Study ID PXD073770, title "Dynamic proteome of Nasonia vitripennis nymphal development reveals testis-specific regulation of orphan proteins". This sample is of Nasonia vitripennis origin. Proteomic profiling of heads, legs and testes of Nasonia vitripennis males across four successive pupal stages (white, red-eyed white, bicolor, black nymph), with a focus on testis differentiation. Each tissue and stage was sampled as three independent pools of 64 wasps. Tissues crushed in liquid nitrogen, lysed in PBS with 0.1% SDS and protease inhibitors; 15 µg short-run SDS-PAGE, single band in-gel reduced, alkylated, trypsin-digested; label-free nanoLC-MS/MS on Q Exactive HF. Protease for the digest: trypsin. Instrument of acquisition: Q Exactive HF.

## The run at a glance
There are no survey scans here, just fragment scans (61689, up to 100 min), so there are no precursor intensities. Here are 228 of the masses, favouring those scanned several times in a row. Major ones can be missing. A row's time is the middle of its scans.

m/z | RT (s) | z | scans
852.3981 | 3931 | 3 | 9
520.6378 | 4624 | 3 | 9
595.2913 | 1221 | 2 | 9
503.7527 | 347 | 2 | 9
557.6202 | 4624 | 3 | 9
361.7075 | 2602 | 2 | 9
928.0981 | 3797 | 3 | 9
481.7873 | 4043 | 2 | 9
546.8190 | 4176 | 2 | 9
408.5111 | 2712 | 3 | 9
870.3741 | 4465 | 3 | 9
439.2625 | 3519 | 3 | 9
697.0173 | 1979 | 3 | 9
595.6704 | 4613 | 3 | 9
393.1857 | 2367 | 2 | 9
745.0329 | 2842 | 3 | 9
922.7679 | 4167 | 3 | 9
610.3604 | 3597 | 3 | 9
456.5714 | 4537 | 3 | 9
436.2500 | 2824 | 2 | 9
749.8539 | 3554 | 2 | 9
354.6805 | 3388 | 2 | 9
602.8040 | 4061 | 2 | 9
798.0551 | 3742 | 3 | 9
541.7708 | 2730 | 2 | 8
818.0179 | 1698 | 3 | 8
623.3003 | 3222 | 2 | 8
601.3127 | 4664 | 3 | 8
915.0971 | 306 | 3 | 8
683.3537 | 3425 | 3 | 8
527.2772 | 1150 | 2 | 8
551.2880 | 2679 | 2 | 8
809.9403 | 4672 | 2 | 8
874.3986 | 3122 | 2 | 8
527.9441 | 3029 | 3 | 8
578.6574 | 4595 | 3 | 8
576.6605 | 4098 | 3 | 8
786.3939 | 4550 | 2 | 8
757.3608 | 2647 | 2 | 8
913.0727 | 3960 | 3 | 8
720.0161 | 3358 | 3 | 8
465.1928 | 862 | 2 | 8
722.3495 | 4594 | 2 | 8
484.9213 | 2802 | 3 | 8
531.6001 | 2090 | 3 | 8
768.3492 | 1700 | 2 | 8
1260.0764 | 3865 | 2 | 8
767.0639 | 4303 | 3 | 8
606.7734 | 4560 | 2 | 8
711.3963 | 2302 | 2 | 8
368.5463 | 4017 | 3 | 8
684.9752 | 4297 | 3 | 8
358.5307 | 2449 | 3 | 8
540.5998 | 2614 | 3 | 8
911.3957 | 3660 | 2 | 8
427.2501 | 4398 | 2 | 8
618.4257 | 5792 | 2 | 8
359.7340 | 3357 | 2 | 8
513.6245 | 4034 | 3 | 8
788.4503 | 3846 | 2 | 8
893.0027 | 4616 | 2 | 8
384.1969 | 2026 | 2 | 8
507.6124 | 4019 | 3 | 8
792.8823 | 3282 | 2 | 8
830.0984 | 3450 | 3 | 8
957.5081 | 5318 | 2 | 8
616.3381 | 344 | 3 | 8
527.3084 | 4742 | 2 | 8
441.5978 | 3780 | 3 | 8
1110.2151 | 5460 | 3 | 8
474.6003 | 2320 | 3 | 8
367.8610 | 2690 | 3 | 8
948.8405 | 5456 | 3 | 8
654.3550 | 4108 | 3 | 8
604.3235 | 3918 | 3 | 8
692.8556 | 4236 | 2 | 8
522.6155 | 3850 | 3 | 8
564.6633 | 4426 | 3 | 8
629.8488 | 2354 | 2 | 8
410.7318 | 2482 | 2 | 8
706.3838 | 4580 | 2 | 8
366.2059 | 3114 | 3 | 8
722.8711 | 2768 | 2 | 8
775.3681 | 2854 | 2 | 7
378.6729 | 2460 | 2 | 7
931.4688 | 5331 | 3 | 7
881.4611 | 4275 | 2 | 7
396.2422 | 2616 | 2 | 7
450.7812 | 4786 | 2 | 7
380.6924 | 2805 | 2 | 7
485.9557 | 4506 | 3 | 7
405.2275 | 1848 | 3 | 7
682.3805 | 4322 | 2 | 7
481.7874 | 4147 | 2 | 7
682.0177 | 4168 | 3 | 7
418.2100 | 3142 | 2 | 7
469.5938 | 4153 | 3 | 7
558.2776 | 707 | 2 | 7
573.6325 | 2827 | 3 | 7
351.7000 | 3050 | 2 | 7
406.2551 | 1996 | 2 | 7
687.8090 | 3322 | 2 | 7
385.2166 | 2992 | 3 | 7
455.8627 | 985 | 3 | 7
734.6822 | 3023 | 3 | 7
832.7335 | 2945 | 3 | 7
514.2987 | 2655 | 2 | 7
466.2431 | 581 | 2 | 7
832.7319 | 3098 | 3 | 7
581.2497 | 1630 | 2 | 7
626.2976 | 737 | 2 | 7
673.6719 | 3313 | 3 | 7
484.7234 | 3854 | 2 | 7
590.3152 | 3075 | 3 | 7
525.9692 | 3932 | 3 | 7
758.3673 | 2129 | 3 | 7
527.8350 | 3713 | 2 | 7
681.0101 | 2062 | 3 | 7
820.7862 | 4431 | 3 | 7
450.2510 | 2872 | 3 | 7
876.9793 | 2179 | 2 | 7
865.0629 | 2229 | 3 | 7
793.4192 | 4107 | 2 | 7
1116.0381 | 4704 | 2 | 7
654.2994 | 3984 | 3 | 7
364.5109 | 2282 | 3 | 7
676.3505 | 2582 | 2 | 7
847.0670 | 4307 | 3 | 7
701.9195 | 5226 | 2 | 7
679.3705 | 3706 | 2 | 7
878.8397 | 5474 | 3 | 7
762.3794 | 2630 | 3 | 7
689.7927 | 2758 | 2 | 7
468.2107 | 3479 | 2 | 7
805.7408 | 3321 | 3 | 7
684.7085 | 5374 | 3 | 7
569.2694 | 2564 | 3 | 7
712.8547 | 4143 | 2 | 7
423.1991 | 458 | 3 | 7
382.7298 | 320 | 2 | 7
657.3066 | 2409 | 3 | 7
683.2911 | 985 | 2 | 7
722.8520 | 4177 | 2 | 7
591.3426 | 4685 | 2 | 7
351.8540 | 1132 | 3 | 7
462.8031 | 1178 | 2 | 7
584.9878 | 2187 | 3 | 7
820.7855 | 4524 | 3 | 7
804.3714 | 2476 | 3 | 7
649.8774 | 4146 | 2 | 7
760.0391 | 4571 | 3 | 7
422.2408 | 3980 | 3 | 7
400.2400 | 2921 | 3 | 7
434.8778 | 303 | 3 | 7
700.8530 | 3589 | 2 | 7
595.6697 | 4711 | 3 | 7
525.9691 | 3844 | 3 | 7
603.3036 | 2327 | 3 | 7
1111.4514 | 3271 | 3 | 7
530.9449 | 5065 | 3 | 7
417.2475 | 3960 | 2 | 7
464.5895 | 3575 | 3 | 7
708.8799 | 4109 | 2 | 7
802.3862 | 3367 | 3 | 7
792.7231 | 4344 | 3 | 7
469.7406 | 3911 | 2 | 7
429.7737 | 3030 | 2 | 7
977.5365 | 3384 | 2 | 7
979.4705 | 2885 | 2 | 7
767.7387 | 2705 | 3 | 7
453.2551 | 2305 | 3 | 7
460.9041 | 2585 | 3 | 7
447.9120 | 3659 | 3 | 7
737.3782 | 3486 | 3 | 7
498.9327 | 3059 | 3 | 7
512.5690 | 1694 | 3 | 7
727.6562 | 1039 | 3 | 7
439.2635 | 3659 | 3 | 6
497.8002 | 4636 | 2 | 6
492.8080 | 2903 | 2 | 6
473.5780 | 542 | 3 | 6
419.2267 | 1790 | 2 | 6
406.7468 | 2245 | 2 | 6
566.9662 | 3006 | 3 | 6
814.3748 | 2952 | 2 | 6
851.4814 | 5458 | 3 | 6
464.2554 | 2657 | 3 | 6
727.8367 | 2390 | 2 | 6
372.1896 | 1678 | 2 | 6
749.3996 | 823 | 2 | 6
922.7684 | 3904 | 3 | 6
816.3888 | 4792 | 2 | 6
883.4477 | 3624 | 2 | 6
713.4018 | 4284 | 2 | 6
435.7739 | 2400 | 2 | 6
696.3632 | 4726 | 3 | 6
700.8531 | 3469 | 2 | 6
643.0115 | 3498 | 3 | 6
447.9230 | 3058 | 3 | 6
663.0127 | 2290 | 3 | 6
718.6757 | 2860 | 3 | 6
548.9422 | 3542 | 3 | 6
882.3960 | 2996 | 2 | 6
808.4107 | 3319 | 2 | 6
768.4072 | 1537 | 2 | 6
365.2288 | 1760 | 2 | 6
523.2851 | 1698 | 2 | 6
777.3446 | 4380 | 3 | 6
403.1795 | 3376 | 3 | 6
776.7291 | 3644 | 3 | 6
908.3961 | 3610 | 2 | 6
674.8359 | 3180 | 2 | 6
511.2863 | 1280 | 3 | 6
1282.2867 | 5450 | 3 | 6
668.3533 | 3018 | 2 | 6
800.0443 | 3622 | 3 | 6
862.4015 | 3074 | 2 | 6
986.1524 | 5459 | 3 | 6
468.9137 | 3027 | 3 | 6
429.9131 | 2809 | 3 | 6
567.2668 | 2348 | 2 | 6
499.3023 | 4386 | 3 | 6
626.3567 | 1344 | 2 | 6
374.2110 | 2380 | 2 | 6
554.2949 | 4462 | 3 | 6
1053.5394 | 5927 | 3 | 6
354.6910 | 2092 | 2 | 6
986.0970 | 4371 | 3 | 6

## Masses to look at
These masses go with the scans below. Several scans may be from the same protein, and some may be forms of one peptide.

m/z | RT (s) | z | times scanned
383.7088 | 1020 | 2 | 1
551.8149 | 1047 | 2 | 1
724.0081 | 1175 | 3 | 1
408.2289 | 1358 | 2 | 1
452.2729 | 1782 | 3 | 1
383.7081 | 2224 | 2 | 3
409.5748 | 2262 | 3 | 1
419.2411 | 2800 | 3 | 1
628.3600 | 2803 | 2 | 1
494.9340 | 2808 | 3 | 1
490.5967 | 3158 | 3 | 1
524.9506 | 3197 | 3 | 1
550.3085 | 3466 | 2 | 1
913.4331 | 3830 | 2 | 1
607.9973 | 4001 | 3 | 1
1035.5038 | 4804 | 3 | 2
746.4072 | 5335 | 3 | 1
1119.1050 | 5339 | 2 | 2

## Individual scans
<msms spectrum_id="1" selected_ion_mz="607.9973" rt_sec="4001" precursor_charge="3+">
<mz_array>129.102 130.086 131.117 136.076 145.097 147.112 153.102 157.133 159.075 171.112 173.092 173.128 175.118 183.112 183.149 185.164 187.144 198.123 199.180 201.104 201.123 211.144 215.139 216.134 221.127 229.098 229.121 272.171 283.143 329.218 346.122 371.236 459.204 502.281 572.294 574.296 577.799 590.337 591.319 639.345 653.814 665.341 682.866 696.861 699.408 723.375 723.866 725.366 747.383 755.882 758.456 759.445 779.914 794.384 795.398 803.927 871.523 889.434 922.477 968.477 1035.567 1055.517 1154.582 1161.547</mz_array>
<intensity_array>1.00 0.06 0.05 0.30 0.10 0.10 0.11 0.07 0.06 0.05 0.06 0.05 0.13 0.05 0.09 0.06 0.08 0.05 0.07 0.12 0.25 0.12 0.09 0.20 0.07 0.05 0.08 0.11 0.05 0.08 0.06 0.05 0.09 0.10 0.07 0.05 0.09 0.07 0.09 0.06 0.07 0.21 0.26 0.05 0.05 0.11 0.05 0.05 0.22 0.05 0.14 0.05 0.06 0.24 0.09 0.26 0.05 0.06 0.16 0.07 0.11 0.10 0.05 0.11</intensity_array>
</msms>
Proposed peptides:
1. SKITDEILKEYMVPR (0.99)
Fragment annotation:
175.118  y1
272.171  y2
371.236  y3
502.281  y4
665.341  y5
794.384  y6
922.477  y7
1035.567  y8
639.345  y10++
696.861  y11++
747.383  y12++
803.927  y13++
216.134  b2
329.218  b3
198.123  b2-H2O
346.122  int(TDE)
459.204  int(ITDE)
136.076  immonium Y

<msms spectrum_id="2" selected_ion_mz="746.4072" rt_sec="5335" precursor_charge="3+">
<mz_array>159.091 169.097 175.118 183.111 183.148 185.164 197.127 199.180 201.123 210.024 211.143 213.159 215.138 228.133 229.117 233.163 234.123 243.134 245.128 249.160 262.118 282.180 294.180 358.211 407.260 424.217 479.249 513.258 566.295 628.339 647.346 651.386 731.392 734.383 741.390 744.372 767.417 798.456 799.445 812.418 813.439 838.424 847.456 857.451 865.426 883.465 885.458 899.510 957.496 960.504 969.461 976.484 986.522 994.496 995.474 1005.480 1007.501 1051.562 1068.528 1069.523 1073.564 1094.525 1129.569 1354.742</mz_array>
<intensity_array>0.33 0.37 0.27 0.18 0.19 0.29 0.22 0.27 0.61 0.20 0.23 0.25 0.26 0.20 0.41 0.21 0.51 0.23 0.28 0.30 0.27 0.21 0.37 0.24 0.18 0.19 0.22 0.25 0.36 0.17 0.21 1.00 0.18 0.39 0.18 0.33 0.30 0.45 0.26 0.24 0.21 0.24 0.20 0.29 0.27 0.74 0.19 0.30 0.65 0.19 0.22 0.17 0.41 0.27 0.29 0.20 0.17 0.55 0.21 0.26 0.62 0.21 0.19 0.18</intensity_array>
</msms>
Proposed peptides:
1. IGFPPTQAAPALSSTFPFIFK (0.99)
Fragment annotation:
294.180  y2
407.260  y3
651.386  y5
798.456  y6
899.510  y7
986.522  y8
1073.564  y9
1354.742  y12
960.504  y18++
741.390  b7
812.418  b8
883.465  b9
1051.562  b11
282.180  int(PAL)
358.211  int(PFI)
424.217  int(PPTQ)
566.295  int(PPTQAA)

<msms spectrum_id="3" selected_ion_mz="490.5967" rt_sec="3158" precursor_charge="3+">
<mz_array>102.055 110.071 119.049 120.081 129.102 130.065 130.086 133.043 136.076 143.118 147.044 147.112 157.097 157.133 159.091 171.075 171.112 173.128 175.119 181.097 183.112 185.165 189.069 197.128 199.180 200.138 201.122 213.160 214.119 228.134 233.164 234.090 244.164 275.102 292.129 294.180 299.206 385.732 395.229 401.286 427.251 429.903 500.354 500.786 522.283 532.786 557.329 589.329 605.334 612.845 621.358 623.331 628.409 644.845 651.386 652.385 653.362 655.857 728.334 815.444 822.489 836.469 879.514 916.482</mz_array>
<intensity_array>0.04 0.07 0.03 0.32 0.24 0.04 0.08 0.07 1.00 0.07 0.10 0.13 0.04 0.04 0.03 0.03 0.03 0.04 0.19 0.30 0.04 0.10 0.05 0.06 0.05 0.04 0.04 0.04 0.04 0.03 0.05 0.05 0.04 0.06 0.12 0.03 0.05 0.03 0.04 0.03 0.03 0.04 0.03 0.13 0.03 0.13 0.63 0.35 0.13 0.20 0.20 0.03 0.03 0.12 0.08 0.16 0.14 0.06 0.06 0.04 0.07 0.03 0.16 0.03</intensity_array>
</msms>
Proposed peptides: unassigned

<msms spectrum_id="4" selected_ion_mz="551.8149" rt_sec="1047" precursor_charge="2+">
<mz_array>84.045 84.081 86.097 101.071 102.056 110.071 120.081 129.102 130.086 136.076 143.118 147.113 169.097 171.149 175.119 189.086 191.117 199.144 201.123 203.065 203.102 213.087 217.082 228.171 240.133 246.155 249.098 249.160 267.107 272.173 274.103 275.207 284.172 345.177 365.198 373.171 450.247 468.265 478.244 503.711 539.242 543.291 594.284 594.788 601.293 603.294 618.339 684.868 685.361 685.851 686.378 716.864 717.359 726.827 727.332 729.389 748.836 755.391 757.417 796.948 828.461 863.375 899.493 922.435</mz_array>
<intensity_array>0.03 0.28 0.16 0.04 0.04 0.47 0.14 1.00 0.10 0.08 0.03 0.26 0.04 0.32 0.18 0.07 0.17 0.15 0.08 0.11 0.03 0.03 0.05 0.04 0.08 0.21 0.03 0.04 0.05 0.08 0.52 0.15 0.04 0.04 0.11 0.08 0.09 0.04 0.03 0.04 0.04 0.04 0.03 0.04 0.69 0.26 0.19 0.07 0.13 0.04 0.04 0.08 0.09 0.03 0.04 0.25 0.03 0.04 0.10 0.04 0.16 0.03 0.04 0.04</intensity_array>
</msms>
Proposed peptides:
1. TRSDLIAAQK (0.60)
Fragment annotation:
147.113  y1
686.378  b6
757.417  b7
828.461  b8
129.102  y1-H2O
130.086  y1-NH3
543.291  precursor-NH3++
84.045  immonium Q-NH3
84.081  immonium K-NH3
86.097  immonium L/I
101.071  immonium Q

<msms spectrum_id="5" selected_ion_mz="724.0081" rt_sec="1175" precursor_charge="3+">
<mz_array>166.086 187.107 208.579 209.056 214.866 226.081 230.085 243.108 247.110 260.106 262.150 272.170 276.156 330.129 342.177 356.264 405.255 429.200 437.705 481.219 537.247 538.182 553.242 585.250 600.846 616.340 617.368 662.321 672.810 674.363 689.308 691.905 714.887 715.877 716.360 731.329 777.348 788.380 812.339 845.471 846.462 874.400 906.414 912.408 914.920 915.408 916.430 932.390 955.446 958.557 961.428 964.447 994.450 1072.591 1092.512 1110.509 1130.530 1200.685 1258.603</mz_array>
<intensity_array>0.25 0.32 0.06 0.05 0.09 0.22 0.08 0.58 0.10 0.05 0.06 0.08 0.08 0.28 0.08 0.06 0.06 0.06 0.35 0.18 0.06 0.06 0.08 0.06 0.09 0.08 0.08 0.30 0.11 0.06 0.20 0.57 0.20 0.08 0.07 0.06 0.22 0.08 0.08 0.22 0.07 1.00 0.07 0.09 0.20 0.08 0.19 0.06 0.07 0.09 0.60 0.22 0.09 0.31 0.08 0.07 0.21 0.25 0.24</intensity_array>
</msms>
Proposed peptides:
1. NQVSASHTSPTVSPDSNNATR (0.90)
Fragment annotation:
662.321  y6
777.348  y7
874.400  y8
437.705  y8++
961.428  y9
481.219  y9++
1258.603  y12
914.920  y18++
964.447  y19++
243.108  b2
342.177  b3
912.408  b9
1110.509  b11
906.414  y18-NH3++
955.446  y19-H2O++
226.081  b2-NH3
1092.512  b11-H2O
187.107  int(VS)

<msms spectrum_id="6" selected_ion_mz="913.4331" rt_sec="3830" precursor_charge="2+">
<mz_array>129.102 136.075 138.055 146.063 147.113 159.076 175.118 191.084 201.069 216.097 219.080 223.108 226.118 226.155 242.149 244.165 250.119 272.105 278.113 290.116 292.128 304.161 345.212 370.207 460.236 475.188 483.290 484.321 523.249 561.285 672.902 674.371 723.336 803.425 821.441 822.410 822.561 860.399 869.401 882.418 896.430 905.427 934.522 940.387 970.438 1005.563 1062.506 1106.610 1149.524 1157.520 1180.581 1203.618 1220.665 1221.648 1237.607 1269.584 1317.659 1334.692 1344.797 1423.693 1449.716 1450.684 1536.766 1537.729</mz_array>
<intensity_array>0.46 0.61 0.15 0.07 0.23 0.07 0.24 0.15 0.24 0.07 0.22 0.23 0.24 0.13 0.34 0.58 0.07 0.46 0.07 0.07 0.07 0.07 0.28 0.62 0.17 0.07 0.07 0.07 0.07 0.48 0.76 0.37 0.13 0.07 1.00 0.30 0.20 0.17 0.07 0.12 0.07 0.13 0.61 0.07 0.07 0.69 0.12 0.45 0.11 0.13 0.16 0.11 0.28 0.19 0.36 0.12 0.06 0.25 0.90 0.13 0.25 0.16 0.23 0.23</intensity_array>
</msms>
Proposed peptides:
1. MSASDNNTAIFLTDTPK (0.99)
Fragment annotation:
147.113  y1
244.165  y2
345.212  y3
460.236  y4
561.285  y5
674.371  y6
821.441  y7
934.522  y8
1005.563  y9
1106.610  y10
1334.692  y12
1449.716  y13
1536.766  y14
219.080  b2
290.116  b3
129.102  y1-H2O
226.155  y2-H2O
803.425  y7-H2O
1203.618  y11-NH3
1317.659  y12-NH3
201.069  b2-H2O
272.105  b3-H2O
191.084  a2
159.076  int(SA)
216.097  int(NT)

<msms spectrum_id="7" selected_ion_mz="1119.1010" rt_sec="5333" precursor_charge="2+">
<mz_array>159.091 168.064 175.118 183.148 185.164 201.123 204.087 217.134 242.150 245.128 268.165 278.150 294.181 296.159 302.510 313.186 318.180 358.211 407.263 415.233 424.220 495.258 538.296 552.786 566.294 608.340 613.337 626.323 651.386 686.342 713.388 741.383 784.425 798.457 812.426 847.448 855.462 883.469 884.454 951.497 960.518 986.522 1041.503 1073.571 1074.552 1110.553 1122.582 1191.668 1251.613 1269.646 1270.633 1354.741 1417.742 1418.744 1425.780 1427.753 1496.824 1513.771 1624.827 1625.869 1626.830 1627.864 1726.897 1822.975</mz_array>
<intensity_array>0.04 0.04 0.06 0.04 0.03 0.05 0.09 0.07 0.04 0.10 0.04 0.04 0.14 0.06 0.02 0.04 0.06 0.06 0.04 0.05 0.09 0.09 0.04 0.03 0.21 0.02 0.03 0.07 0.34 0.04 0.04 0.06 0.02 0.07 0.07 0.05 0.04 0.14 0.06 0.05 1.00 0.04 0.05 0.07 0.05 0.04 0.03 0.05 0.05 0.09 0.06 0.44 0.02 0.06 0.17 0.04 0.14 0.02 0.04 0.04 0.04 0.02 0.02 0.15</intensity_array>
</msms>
The same neutral mass as scan 2, at another charge and at about the same time. Shared peaks include scan 2's y2, y3, y5, y6, y8, y9, y12 and y18++.
Proposed peptides:
1. IGFPPTQAAPALSSTFPFIFK (0.99)
Fragment annotation:
294.181  y2
407.263  y3
651.386  y5
798.457  y6
986.522  y8
1073.571  y9
1354.741  y12
1425.780  y13
713.388  y13++
1496.824  y14
1822.975  y17
960.518  y18++
318.180  b3
415.233  b4
613.337  b6
741.383  b7
812.426  b8
883.469  b9
951.497  y18-H2O++
201.123  int(LS)
217.134  int(FP-CO)
245.128  int(FP)
278.150  int(PPT-H2O)
296.159  int(PPT)
358.211  int(PFI)
424.220  int(PPTQ)
495.258  int(PPTQA)
566.294  int(PPTQAA)

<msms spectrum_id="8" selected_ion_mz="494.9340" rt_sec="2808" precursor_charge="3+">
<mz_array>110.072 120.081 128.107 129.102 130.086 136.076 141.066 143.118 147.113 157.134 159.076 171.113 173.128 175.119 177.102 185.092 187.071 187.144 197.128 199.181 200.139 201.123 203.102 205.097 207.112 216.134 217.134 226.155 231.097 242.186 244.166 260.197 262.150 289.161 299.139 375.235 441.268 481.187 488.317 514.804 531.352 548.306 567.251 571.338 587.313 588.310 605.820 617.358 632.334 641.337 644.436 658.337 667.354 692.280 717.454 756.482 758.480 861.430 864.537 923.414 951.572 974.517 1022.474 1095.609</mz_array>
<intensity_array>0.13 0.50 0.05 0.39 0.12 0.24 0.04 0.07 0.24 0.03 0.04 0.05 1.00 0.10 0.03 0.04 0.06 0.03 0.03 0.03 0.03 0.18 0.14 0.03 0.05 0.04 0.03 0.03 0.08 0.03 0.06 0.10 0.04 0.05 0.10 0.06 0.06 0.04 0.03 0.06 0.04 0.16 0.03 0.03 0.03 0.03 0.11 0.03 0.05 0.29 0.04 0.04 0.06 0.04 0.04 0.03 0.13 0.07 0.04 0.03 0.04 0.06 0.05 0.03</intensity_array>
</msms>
Proposed peptides:
1. FGSSKIDEELISR selected as M+2 (0.90)
Fragment annotation:
175.119  y1
262.150  y2
375.235  y3
488.317  y4
617.358  y5
861.430  y7
974.517  y8
667.354  y12++
205.097  b2
658.337  y12-H2O++
177.102  a2
120.081  immonium F

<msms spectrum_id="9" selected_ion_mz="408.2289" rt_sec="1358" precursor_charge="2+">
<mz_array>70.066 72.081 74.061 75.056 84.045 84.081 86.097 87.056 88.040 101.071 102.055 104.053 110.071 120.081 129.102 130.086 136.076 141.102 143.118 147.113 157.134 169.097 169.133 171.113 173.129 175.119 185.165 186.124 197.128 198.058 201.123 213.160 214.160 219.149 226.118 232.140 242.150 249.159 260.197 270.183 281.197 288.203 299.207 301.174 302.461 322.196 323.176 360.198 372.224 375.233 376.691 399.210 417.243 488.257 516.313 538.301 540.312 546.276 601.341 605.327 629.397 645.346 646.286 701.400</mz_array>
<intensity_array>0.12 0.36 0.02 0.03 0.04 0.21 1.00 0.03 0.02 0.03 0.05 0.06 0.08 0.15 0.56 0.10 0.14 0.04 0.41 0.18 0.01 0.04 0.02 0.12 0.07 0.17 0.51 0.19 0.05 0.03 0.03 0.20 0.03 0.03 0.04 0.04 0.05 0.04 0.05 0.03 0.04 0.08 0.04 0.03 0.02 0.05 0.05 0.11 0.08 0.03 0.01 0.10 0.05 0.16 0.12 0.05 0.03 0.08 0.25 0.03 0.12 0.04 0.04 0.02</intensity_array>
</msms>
Proposed peptides:
1. GIVFSHR (0.95)
Fragment annotation:
175.119  y1
399.210  y3
546.276  y4
645.346  y5
323.176  y5++
171.113  b2
270.183  b3
417.243  b4
143.118  a2
72.081  immonium V
86.097  immonium L/I
110.071  immonium H
120.081  immonium F

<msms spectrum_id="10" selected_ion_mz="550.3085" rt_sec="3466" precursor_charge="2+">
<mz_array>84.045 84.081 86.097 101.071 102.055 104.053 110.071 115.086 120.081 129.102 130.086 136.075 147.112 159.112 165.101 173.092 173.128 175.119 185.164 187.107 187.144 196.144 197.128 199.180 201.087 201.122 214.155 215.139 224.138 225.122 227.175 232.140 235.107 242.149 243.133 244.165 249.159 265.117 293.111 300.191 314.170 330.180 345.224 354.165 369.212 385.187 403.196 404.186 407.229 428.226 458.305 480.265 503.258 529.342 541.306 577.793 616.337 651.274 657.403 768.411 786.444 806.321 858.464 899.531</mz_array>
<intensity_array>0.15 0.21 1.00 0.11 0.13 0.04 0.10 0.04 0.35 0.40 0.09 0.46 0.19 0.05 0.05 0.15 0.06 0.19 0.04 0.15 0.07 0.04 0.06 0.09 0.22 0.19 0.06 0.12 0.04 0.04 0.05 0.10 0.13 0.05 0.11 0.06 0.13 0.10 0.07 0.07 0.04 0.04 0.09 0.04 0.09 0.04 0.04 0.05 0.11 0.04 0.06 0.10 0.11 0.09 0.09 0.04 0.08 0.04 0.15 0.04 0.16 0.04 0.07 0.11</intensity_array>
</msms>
Proposed peptides:
1. AELEQALGIR (0.99)
Fragment annotation:
175.119  y1
345.224  y3
458.305  y4
529.342  y5
657.403  y6
786.444  y7
899.531  y8
201.087  b2
314.170  b3
173.092  a2
541.306  precursor-H2O++
242.149  int(ALG)
84.045  immonium E-H2O
86.097  immonium L/I
101.071  immonium Q
102.055  immonium E

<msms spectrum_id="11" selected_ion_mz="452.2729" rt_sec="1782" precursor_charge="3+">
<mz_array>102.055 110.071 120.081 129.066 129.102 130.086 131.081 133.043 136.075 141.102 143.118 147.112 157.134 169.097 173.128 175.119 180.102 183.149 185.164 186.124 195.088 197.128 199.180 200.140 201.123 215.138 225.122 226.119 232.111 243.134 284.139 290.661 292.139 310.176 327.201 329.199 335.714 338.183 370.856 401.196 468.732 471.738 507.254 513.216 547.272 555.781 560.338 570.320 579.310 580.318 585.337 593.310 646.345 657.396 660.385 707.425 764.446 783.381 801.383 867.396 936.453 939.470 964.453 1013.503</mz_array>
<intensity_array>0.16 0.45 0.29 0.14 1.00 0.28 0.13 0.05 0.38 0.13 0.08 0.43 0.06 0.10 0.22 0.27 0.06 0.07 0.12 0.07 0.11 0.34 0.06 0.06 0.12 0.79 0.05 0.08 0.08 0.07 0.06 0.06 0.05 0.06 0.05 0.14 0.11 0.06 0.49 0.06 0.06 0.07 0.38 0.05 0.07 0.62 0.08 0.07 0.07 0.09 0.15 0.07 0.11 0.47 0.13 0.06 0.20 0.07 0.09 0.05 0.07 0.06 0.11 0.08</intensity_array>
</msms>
Proposed peptides:
1. KVDNKIPSLGGVK (0.90)
Fragment annotation:
147.112  y1
560.338  y6
657.396  y7
329.199  y7++
585.337  b5
129.102  y1-H2O
130.086  y1-NH3

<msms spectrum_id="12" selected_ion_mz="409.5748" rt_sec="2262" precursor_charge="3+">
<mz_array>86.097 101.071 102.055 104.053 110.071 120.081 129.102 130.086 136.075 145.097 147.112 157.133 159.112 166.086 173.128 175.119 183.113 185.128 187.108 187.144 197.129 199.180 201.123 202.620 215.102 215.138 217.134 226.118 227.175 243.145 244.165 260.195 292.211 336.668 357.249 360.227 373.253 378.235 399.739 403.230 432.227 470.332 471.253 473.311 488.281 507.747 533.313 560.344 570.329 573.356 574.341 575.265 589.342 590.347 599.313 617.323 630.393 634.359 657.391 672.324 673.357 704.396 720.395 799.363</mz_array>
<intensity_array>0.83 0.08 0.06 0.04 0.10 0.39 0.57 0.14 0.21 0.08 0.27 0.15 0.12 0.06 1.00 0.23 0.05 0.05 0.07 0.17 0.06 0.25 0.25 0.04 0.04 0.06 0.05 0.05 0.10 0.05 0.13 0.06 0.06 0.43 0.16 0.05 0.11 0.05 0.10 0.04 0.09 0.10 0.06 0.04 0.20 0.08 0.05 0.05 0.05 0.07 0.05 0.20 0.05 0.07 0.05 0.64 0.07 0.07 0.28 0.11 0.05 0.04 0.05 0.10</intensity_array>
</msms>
Compared with scan 11, the neutral mass is about 128.09 Da lighter. The peaks in common include scan 11's y1, y6 and y7.
Proposed peptides:
1. VDNKIPSLGGVK (0.99)
Fragment annotation:
147.112  y1
360.227  y4
473.311  y5
560.344  y6
657.391  y7
215.102  b2
570.329  b5
129.102  y1-H2O
130.086  y1-NH3
187.108  a2
86.097  immonium L/I

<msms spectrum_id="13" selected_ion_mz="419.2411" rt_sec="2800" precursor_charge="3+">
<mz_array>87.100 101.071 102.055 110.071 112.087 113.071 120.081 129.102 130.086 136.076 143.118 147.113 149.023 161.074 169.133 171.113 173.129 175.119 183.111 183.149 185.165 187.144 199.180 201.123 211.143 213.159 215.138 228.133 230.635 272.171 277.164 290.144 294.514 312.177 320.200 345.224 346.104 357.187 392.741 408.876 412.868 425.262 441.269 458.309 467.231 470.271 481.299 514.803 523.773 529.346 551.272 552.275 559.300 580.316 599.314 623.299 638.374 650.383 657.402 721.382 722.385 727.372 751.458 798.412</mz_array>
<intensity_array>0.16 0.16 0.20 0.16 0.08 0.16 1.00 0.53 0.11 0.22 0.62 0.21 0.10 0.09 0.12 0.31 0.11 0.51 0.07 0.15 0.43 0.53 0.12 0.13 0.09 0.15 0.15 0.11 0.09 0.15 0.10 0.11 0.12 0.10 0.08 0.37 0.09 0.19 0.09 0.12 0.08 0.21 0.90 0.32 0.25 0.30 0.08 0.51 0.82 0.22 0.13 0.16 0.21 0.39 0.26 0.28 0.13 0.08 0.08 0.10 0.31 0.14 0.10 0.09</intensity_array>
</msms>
Against scan 10, the neutral mass is about 156.10 Da heavier. Recurring here: scan 10's y1, y3, y4, y5 and y6. Shifted by that mass: scan 10's b2 to 357.187 (b3 here), b3 to 470.271 (b4 here).
Proposed peptides:
1. RAELEQALGIR (0.99)
Fragment annotation:
175.119  y1
345.224  y3
458.309  y4
529.346  y5
657.402  y6
357.187  b3
470.271  b4
599.314  b5
727.372  b6
798.412  b7
101.071  immonium Q
102.055  immonium E
112.087  immonium R-NH3

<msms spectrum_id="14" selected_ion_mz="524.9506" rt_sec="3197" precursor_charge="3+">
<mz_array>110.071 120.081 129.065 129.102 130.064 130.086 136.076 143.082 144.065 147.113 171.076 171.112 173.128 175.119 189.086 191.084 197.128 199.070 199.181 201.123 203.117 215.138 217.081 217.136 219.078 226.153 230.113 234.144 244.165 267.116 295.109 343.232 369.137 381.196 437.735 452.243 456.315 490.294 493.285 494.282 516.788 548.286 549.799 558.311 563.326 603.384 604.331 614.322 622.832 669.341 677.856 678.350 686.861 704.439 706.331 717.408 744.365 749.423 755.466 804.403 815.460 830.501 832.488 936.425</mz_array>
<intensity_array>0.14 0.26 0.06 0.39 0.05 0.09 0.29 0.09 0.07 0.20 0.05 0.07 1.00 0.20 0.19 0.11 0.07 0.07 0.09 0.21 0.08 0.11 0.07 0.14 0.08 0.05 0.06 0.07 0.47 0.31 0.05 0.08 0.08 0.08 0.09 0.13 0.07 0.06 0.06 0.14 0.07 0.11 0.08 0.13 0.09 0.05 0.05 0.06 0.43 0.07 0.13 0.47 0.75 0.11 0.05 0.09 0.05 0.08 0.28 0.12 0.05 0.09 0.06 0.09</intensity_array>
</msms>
Proposed peptides:
1. SLQEQLLEAETRR (0.99)
Fragment annotation:
175.119  y1
381.196  y6++
494.282  y8++
558.311  y9++
622.832  y10++
686.861  y11++
201.123  b2
744.365  y6-NH3
549.799  y9-NH3++
614.322  y10-NH3++
677.856  y11-H2O++
678.350  y11-NH3++
173.128  a2

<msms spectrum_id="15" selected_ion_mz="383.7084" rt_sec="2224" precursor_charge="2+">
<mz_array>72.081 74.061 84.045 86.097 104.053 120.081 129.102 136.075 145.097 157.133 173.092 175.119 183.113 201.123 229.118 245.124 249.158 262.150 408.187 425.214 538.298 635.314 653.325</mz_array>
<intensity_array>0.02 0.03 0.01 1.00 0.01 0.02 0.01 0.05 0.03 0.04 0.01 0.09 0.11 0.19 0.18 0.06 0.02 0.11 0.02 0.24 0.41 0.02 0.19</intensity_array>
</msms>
Proposed peptides:
1. LSYANAK (0.85)
Fragment annotation:
653.325  y6
201.123  b2
129.102  y1-H2O
635.314  y6-H2O
183.113  b2-H2O
86.097  immonium L/I
136.075  immonium Y

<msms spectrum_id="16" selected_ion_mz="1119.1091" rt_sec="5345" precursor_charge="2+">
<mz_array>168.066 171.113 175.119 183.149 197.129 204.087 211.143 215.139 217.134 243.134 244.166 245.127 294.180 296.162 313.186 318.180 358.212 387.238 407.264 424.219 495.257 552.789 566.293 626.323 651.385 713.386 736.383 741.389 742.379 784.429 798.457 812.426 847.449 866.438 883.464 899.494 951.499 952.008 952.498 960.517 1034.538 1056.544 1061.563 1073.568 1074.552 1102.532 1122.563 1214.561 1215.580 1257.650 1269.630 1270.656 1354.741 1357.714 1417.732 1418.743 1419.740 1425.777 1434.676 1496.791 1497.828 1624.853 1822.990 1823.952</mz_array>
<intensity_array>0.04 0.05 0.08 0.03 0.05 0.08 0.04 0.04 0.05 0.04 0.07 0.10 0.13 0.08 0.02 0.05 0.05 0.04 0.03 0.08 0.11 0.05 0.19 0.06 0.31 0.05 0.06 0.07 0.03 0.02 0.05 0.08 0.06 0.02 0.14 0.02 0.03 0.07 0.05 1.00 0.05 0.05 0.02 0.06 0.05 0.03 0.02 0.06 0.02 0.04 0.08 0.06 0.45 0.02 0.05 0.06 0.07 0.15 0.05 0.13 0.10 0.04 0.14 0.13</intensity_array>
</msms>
The same neutral mass as scan 2, at another charge and at about the same time. Recurring here: scan 2's y2, y3, y5, y6, y7, y9, y12 and y18++.
Proposed peptides:
1. IGFPPTQAAPALSSTFPFIFK (0.99)
Fragment annotation:
294.180  y2
407.264  y3
651.385  y5
798.457  y6
899.494  y7
1073.568  y9
1354.741  y12
1425.777  y13
713.386  y13++
1496.791  y14
1624.853  y15
1822.990  y17
960.517  y18++
171.113  b2
318.180  b3
741.389  b7
812.426  b8
883.464  b9
1056.544  y9-NH3
951.499  y18-H2O++
952.008  y18-NH3++
866.438  b9-NH3
1034.538  b11-NH3
784.429  a8
217.134  int(FP-CO)
245.127  int(FP)
358.212  int(PFI)
424.219  int(PPTQ)
495.257  int(PPTQA)
566.293  int(PPTQAA)

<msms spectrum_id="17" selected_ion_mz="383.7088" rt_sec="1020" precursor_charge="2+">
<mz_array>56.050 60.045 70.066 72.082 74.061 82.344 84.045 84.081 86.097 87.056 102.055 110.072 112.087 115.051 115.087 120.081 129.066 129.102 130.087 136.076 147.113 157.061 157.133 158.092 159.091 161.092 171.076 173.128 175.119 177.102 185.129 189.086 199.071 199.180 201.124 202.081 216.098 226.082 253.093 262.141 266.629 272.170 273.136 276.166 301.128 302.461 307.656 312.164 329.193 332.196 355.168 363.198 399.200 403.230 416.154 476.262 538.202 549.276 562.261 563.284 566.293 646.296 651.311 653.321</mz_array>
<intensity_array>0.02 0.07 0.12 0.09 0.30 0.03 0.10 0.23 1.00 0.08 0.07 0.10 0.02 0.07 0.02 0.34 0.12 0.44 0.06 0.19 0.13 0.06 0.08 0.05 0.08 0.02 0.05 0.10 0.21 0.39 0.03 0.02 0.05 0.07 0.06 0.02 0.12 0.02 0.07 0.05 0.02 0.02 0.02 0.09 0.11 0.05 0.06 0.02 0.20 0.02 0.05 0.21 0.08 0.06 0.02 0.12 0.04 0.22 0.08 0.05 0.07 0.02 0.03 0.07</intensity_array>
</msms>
Proposed peptides:
1. LSYANAK (0.99)
Fragment annotation:
147.113  y1
332.196  y3
403.230  y4
566.293  y5
653.321  y6
201.124  b2
549.276  b5
129.102  y1-H2O
130.087  y1-NH3
173.128  a2
60.045  immonium S
84.081  immonium K-NH3
86.097  immonium L/I
87.056  immonium N
136.076  immonium Y

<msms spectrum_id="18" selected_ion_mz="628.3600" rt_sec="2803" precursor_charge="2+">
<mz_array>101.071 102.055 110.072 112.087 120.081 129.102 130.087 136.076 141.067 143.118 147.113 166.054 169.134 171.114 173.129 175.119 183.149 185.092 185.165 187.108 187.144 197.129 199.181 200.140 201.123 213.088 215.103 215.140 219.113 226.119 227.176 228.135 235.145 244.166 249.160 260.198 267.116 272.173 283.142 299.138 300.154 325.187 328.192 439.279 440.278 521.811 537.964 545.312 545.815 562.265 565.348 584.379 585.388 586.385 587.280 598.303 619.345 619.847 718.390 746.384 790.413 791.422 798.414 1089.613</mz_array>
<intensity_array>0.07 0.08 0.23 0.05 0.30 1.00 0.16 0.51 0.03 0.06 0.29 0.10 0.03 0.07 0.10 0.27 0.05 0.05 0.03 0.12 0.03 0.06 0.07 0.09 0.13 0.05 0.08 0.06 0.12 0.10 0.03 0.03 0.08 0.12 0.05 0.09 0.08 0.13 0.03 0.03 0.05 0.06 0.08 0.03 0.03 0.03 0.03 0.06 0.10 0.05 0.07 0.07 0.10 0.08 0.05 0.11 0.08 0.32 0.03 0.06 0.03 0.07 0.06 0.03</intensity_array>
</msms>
Proposed peptides:
1. RAELEQALGIR (0.60)
Fragment annotation:
175.119  y1
798.414  b7
328.192  y3-NH3
619.345  precursor-H2O++
619.847  precursor-NH3++
101.071  immonium Q
102.055  immonium E
112.087  immonium R-NH3

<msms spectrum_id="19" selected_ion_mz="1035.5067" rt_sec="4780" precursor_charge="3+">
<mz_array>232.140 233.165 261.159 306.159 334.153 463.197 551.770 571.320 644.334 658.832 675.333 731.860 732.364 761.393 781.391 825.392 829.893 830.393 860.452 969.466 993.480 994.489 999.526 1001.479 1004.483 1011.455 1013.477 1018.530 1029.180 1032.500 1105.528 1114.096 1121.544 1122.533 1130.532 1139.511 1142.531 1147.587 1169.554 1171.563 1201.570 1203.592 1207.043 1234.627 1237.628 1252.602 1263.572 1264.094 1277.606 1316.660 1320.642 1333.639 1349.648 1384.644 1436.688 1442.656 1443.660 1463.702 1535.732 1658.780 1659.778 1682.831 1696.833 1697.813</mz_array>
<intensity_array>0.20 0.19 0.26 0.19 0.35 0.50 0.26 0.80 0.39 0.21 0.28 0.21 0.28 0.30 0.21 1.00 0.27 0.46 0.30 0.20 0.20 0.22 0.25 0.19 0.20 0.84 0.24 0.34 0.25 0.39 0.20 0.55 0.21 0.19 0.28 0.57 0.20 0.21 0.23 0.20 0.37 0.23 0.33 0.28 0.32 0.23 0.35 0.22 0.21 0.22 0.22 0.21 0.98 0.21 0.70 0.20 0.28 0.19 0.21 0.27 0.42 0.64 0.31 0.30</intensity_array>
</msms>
Proposed peptides:
1. IFISNTFYPAKEATENEEGTVASWELR selected as M+2 (0.40)
2. IFISN(deam)TFYPAKEATENEEGTVASWELR selected as M+1 (0.15)
3. IFISNTFYPAKEATEN(deam)EEGTVASWELR selected as M+1 (0.05)
Either deamidation, or the instrument picked a heavier isotope.
Fragment annotation under the best match:
761.393  y6
860.452  y7
1018.530  y9
261.159  b2
1171.563  b21++
1001.479  y18-H2O++
969.466  b8-NH3
233.165  a2

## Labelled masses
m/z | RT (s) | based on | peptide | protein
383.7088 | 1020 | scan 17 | LSYANAK | Tryptophan--tRNA ligase, cytoplasmic (A0A7M7QWN6)
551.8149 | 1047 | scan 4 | TRSDLIAAQK (uncertain) | non-specific serine/threonine protein kinase (A0A7M7QUU9), if the peptide is right
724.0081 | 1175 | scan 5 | NQVSASHTSPTVSPDSNNATR | non-specific serine/threonine protein kinase (A0A7M7QUU9)
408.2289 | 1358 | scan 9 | GIVFSHR | Tryptophan--tRNA ligase, cytoplasmic (A0A7M7QWN6)
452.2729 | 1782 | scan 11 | KVDNKIPSLGGVK | N-acetylneuraminate lyase (A0A7M7QZU3)
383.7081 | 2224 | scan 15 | LSYANAK | Tryptophan--tRNA ligase, cytoplasmic (A0A7M7QWN6)
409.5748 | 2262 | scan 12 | VDNKIPSLGGVK | N-acetylneuraminate lyase (A0A7M7QZU3)
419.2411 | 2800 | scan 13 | RAELEQALGIR | DM2 domain-containing protein (A0A7M7LLG0)
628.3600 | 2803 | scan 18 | RAELEQALGIR (uncertain) | DM2 domain-containing protein (A0A7M7LLG0), if the peptide is right
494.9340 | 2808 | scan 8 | FGSSKIDEELISR selected as M+2 | Tryptophan--tRNA ligase, cytoplasmic (A0A7M7QWN6)
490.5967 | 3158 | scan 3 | unknown | -
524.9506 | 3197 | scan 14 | SLQEQLLEAETRR | non-specific serine/threonine protein kinase (A0A7M7QUU9)
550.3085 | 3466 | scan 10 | AELEQALGIR | DM2 domain-containing protein (A0A7M7LLG0)
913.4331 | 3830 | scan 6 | MSASDNNTAIFLTDTPK | Tryptophan--tRNA ligase, cytoplasmic (A0A7M7QWN6)
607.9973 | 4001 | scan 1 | SKITDEILKEYMVPR | Tryptophan--tRNA ligase, cytoplasmic (A0A7M7QWN6)
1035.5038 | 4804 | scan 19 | IFISNTFYPAKEATENEEGTVASWELR selected as M+2 (only a guess) | DM2 domain-containing protein (A0A7M7LLG0), if the peptide is right
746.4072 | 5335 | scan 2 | IGFPPTQAAPALSSTFPFIFK | Tryptophan--tRNA ligase, cytoplasmic (A0A7M7QWN6)
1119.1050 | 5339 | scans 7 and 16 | IGFPPTQAAPALSSTFPFIFK | Tryptophan--tRNA ligase, cytoplasmic (A0A7M7QWN6)

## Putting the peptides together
- Scans 1, 2, 6, 7, 8, 9, 15, 16 and 17: 6 peptides of Tryptophan--tRNA ligase, cytoplasmic (A0A7M7QWN6). These scans cover residues 59-71, 87-93, 166-172, 230-250, 301-317 and 401-415 of its 420 residues.
- Scans 5 and 14: 2 peptides of non-specific serine/threonine protein kinase (A0A7M7QUU9). These scans cover residues 489-509 and 736-748 of its 1797 residues. Scan 4 may belong here too.
- Scans 10 and 13: 2 peptides of DM2 domain-containing protein (100116950, A0A7M7LLG0). These scans cover residues 487-497 of its 499 residues. Scans 18 and 19 may belong here too.
- Scans 11 and 12: 2 peptides of N-acetylneuraminate lyase (100124084, A0A7M7QZU3). These scans cover residues 163-175 of its 310 residues.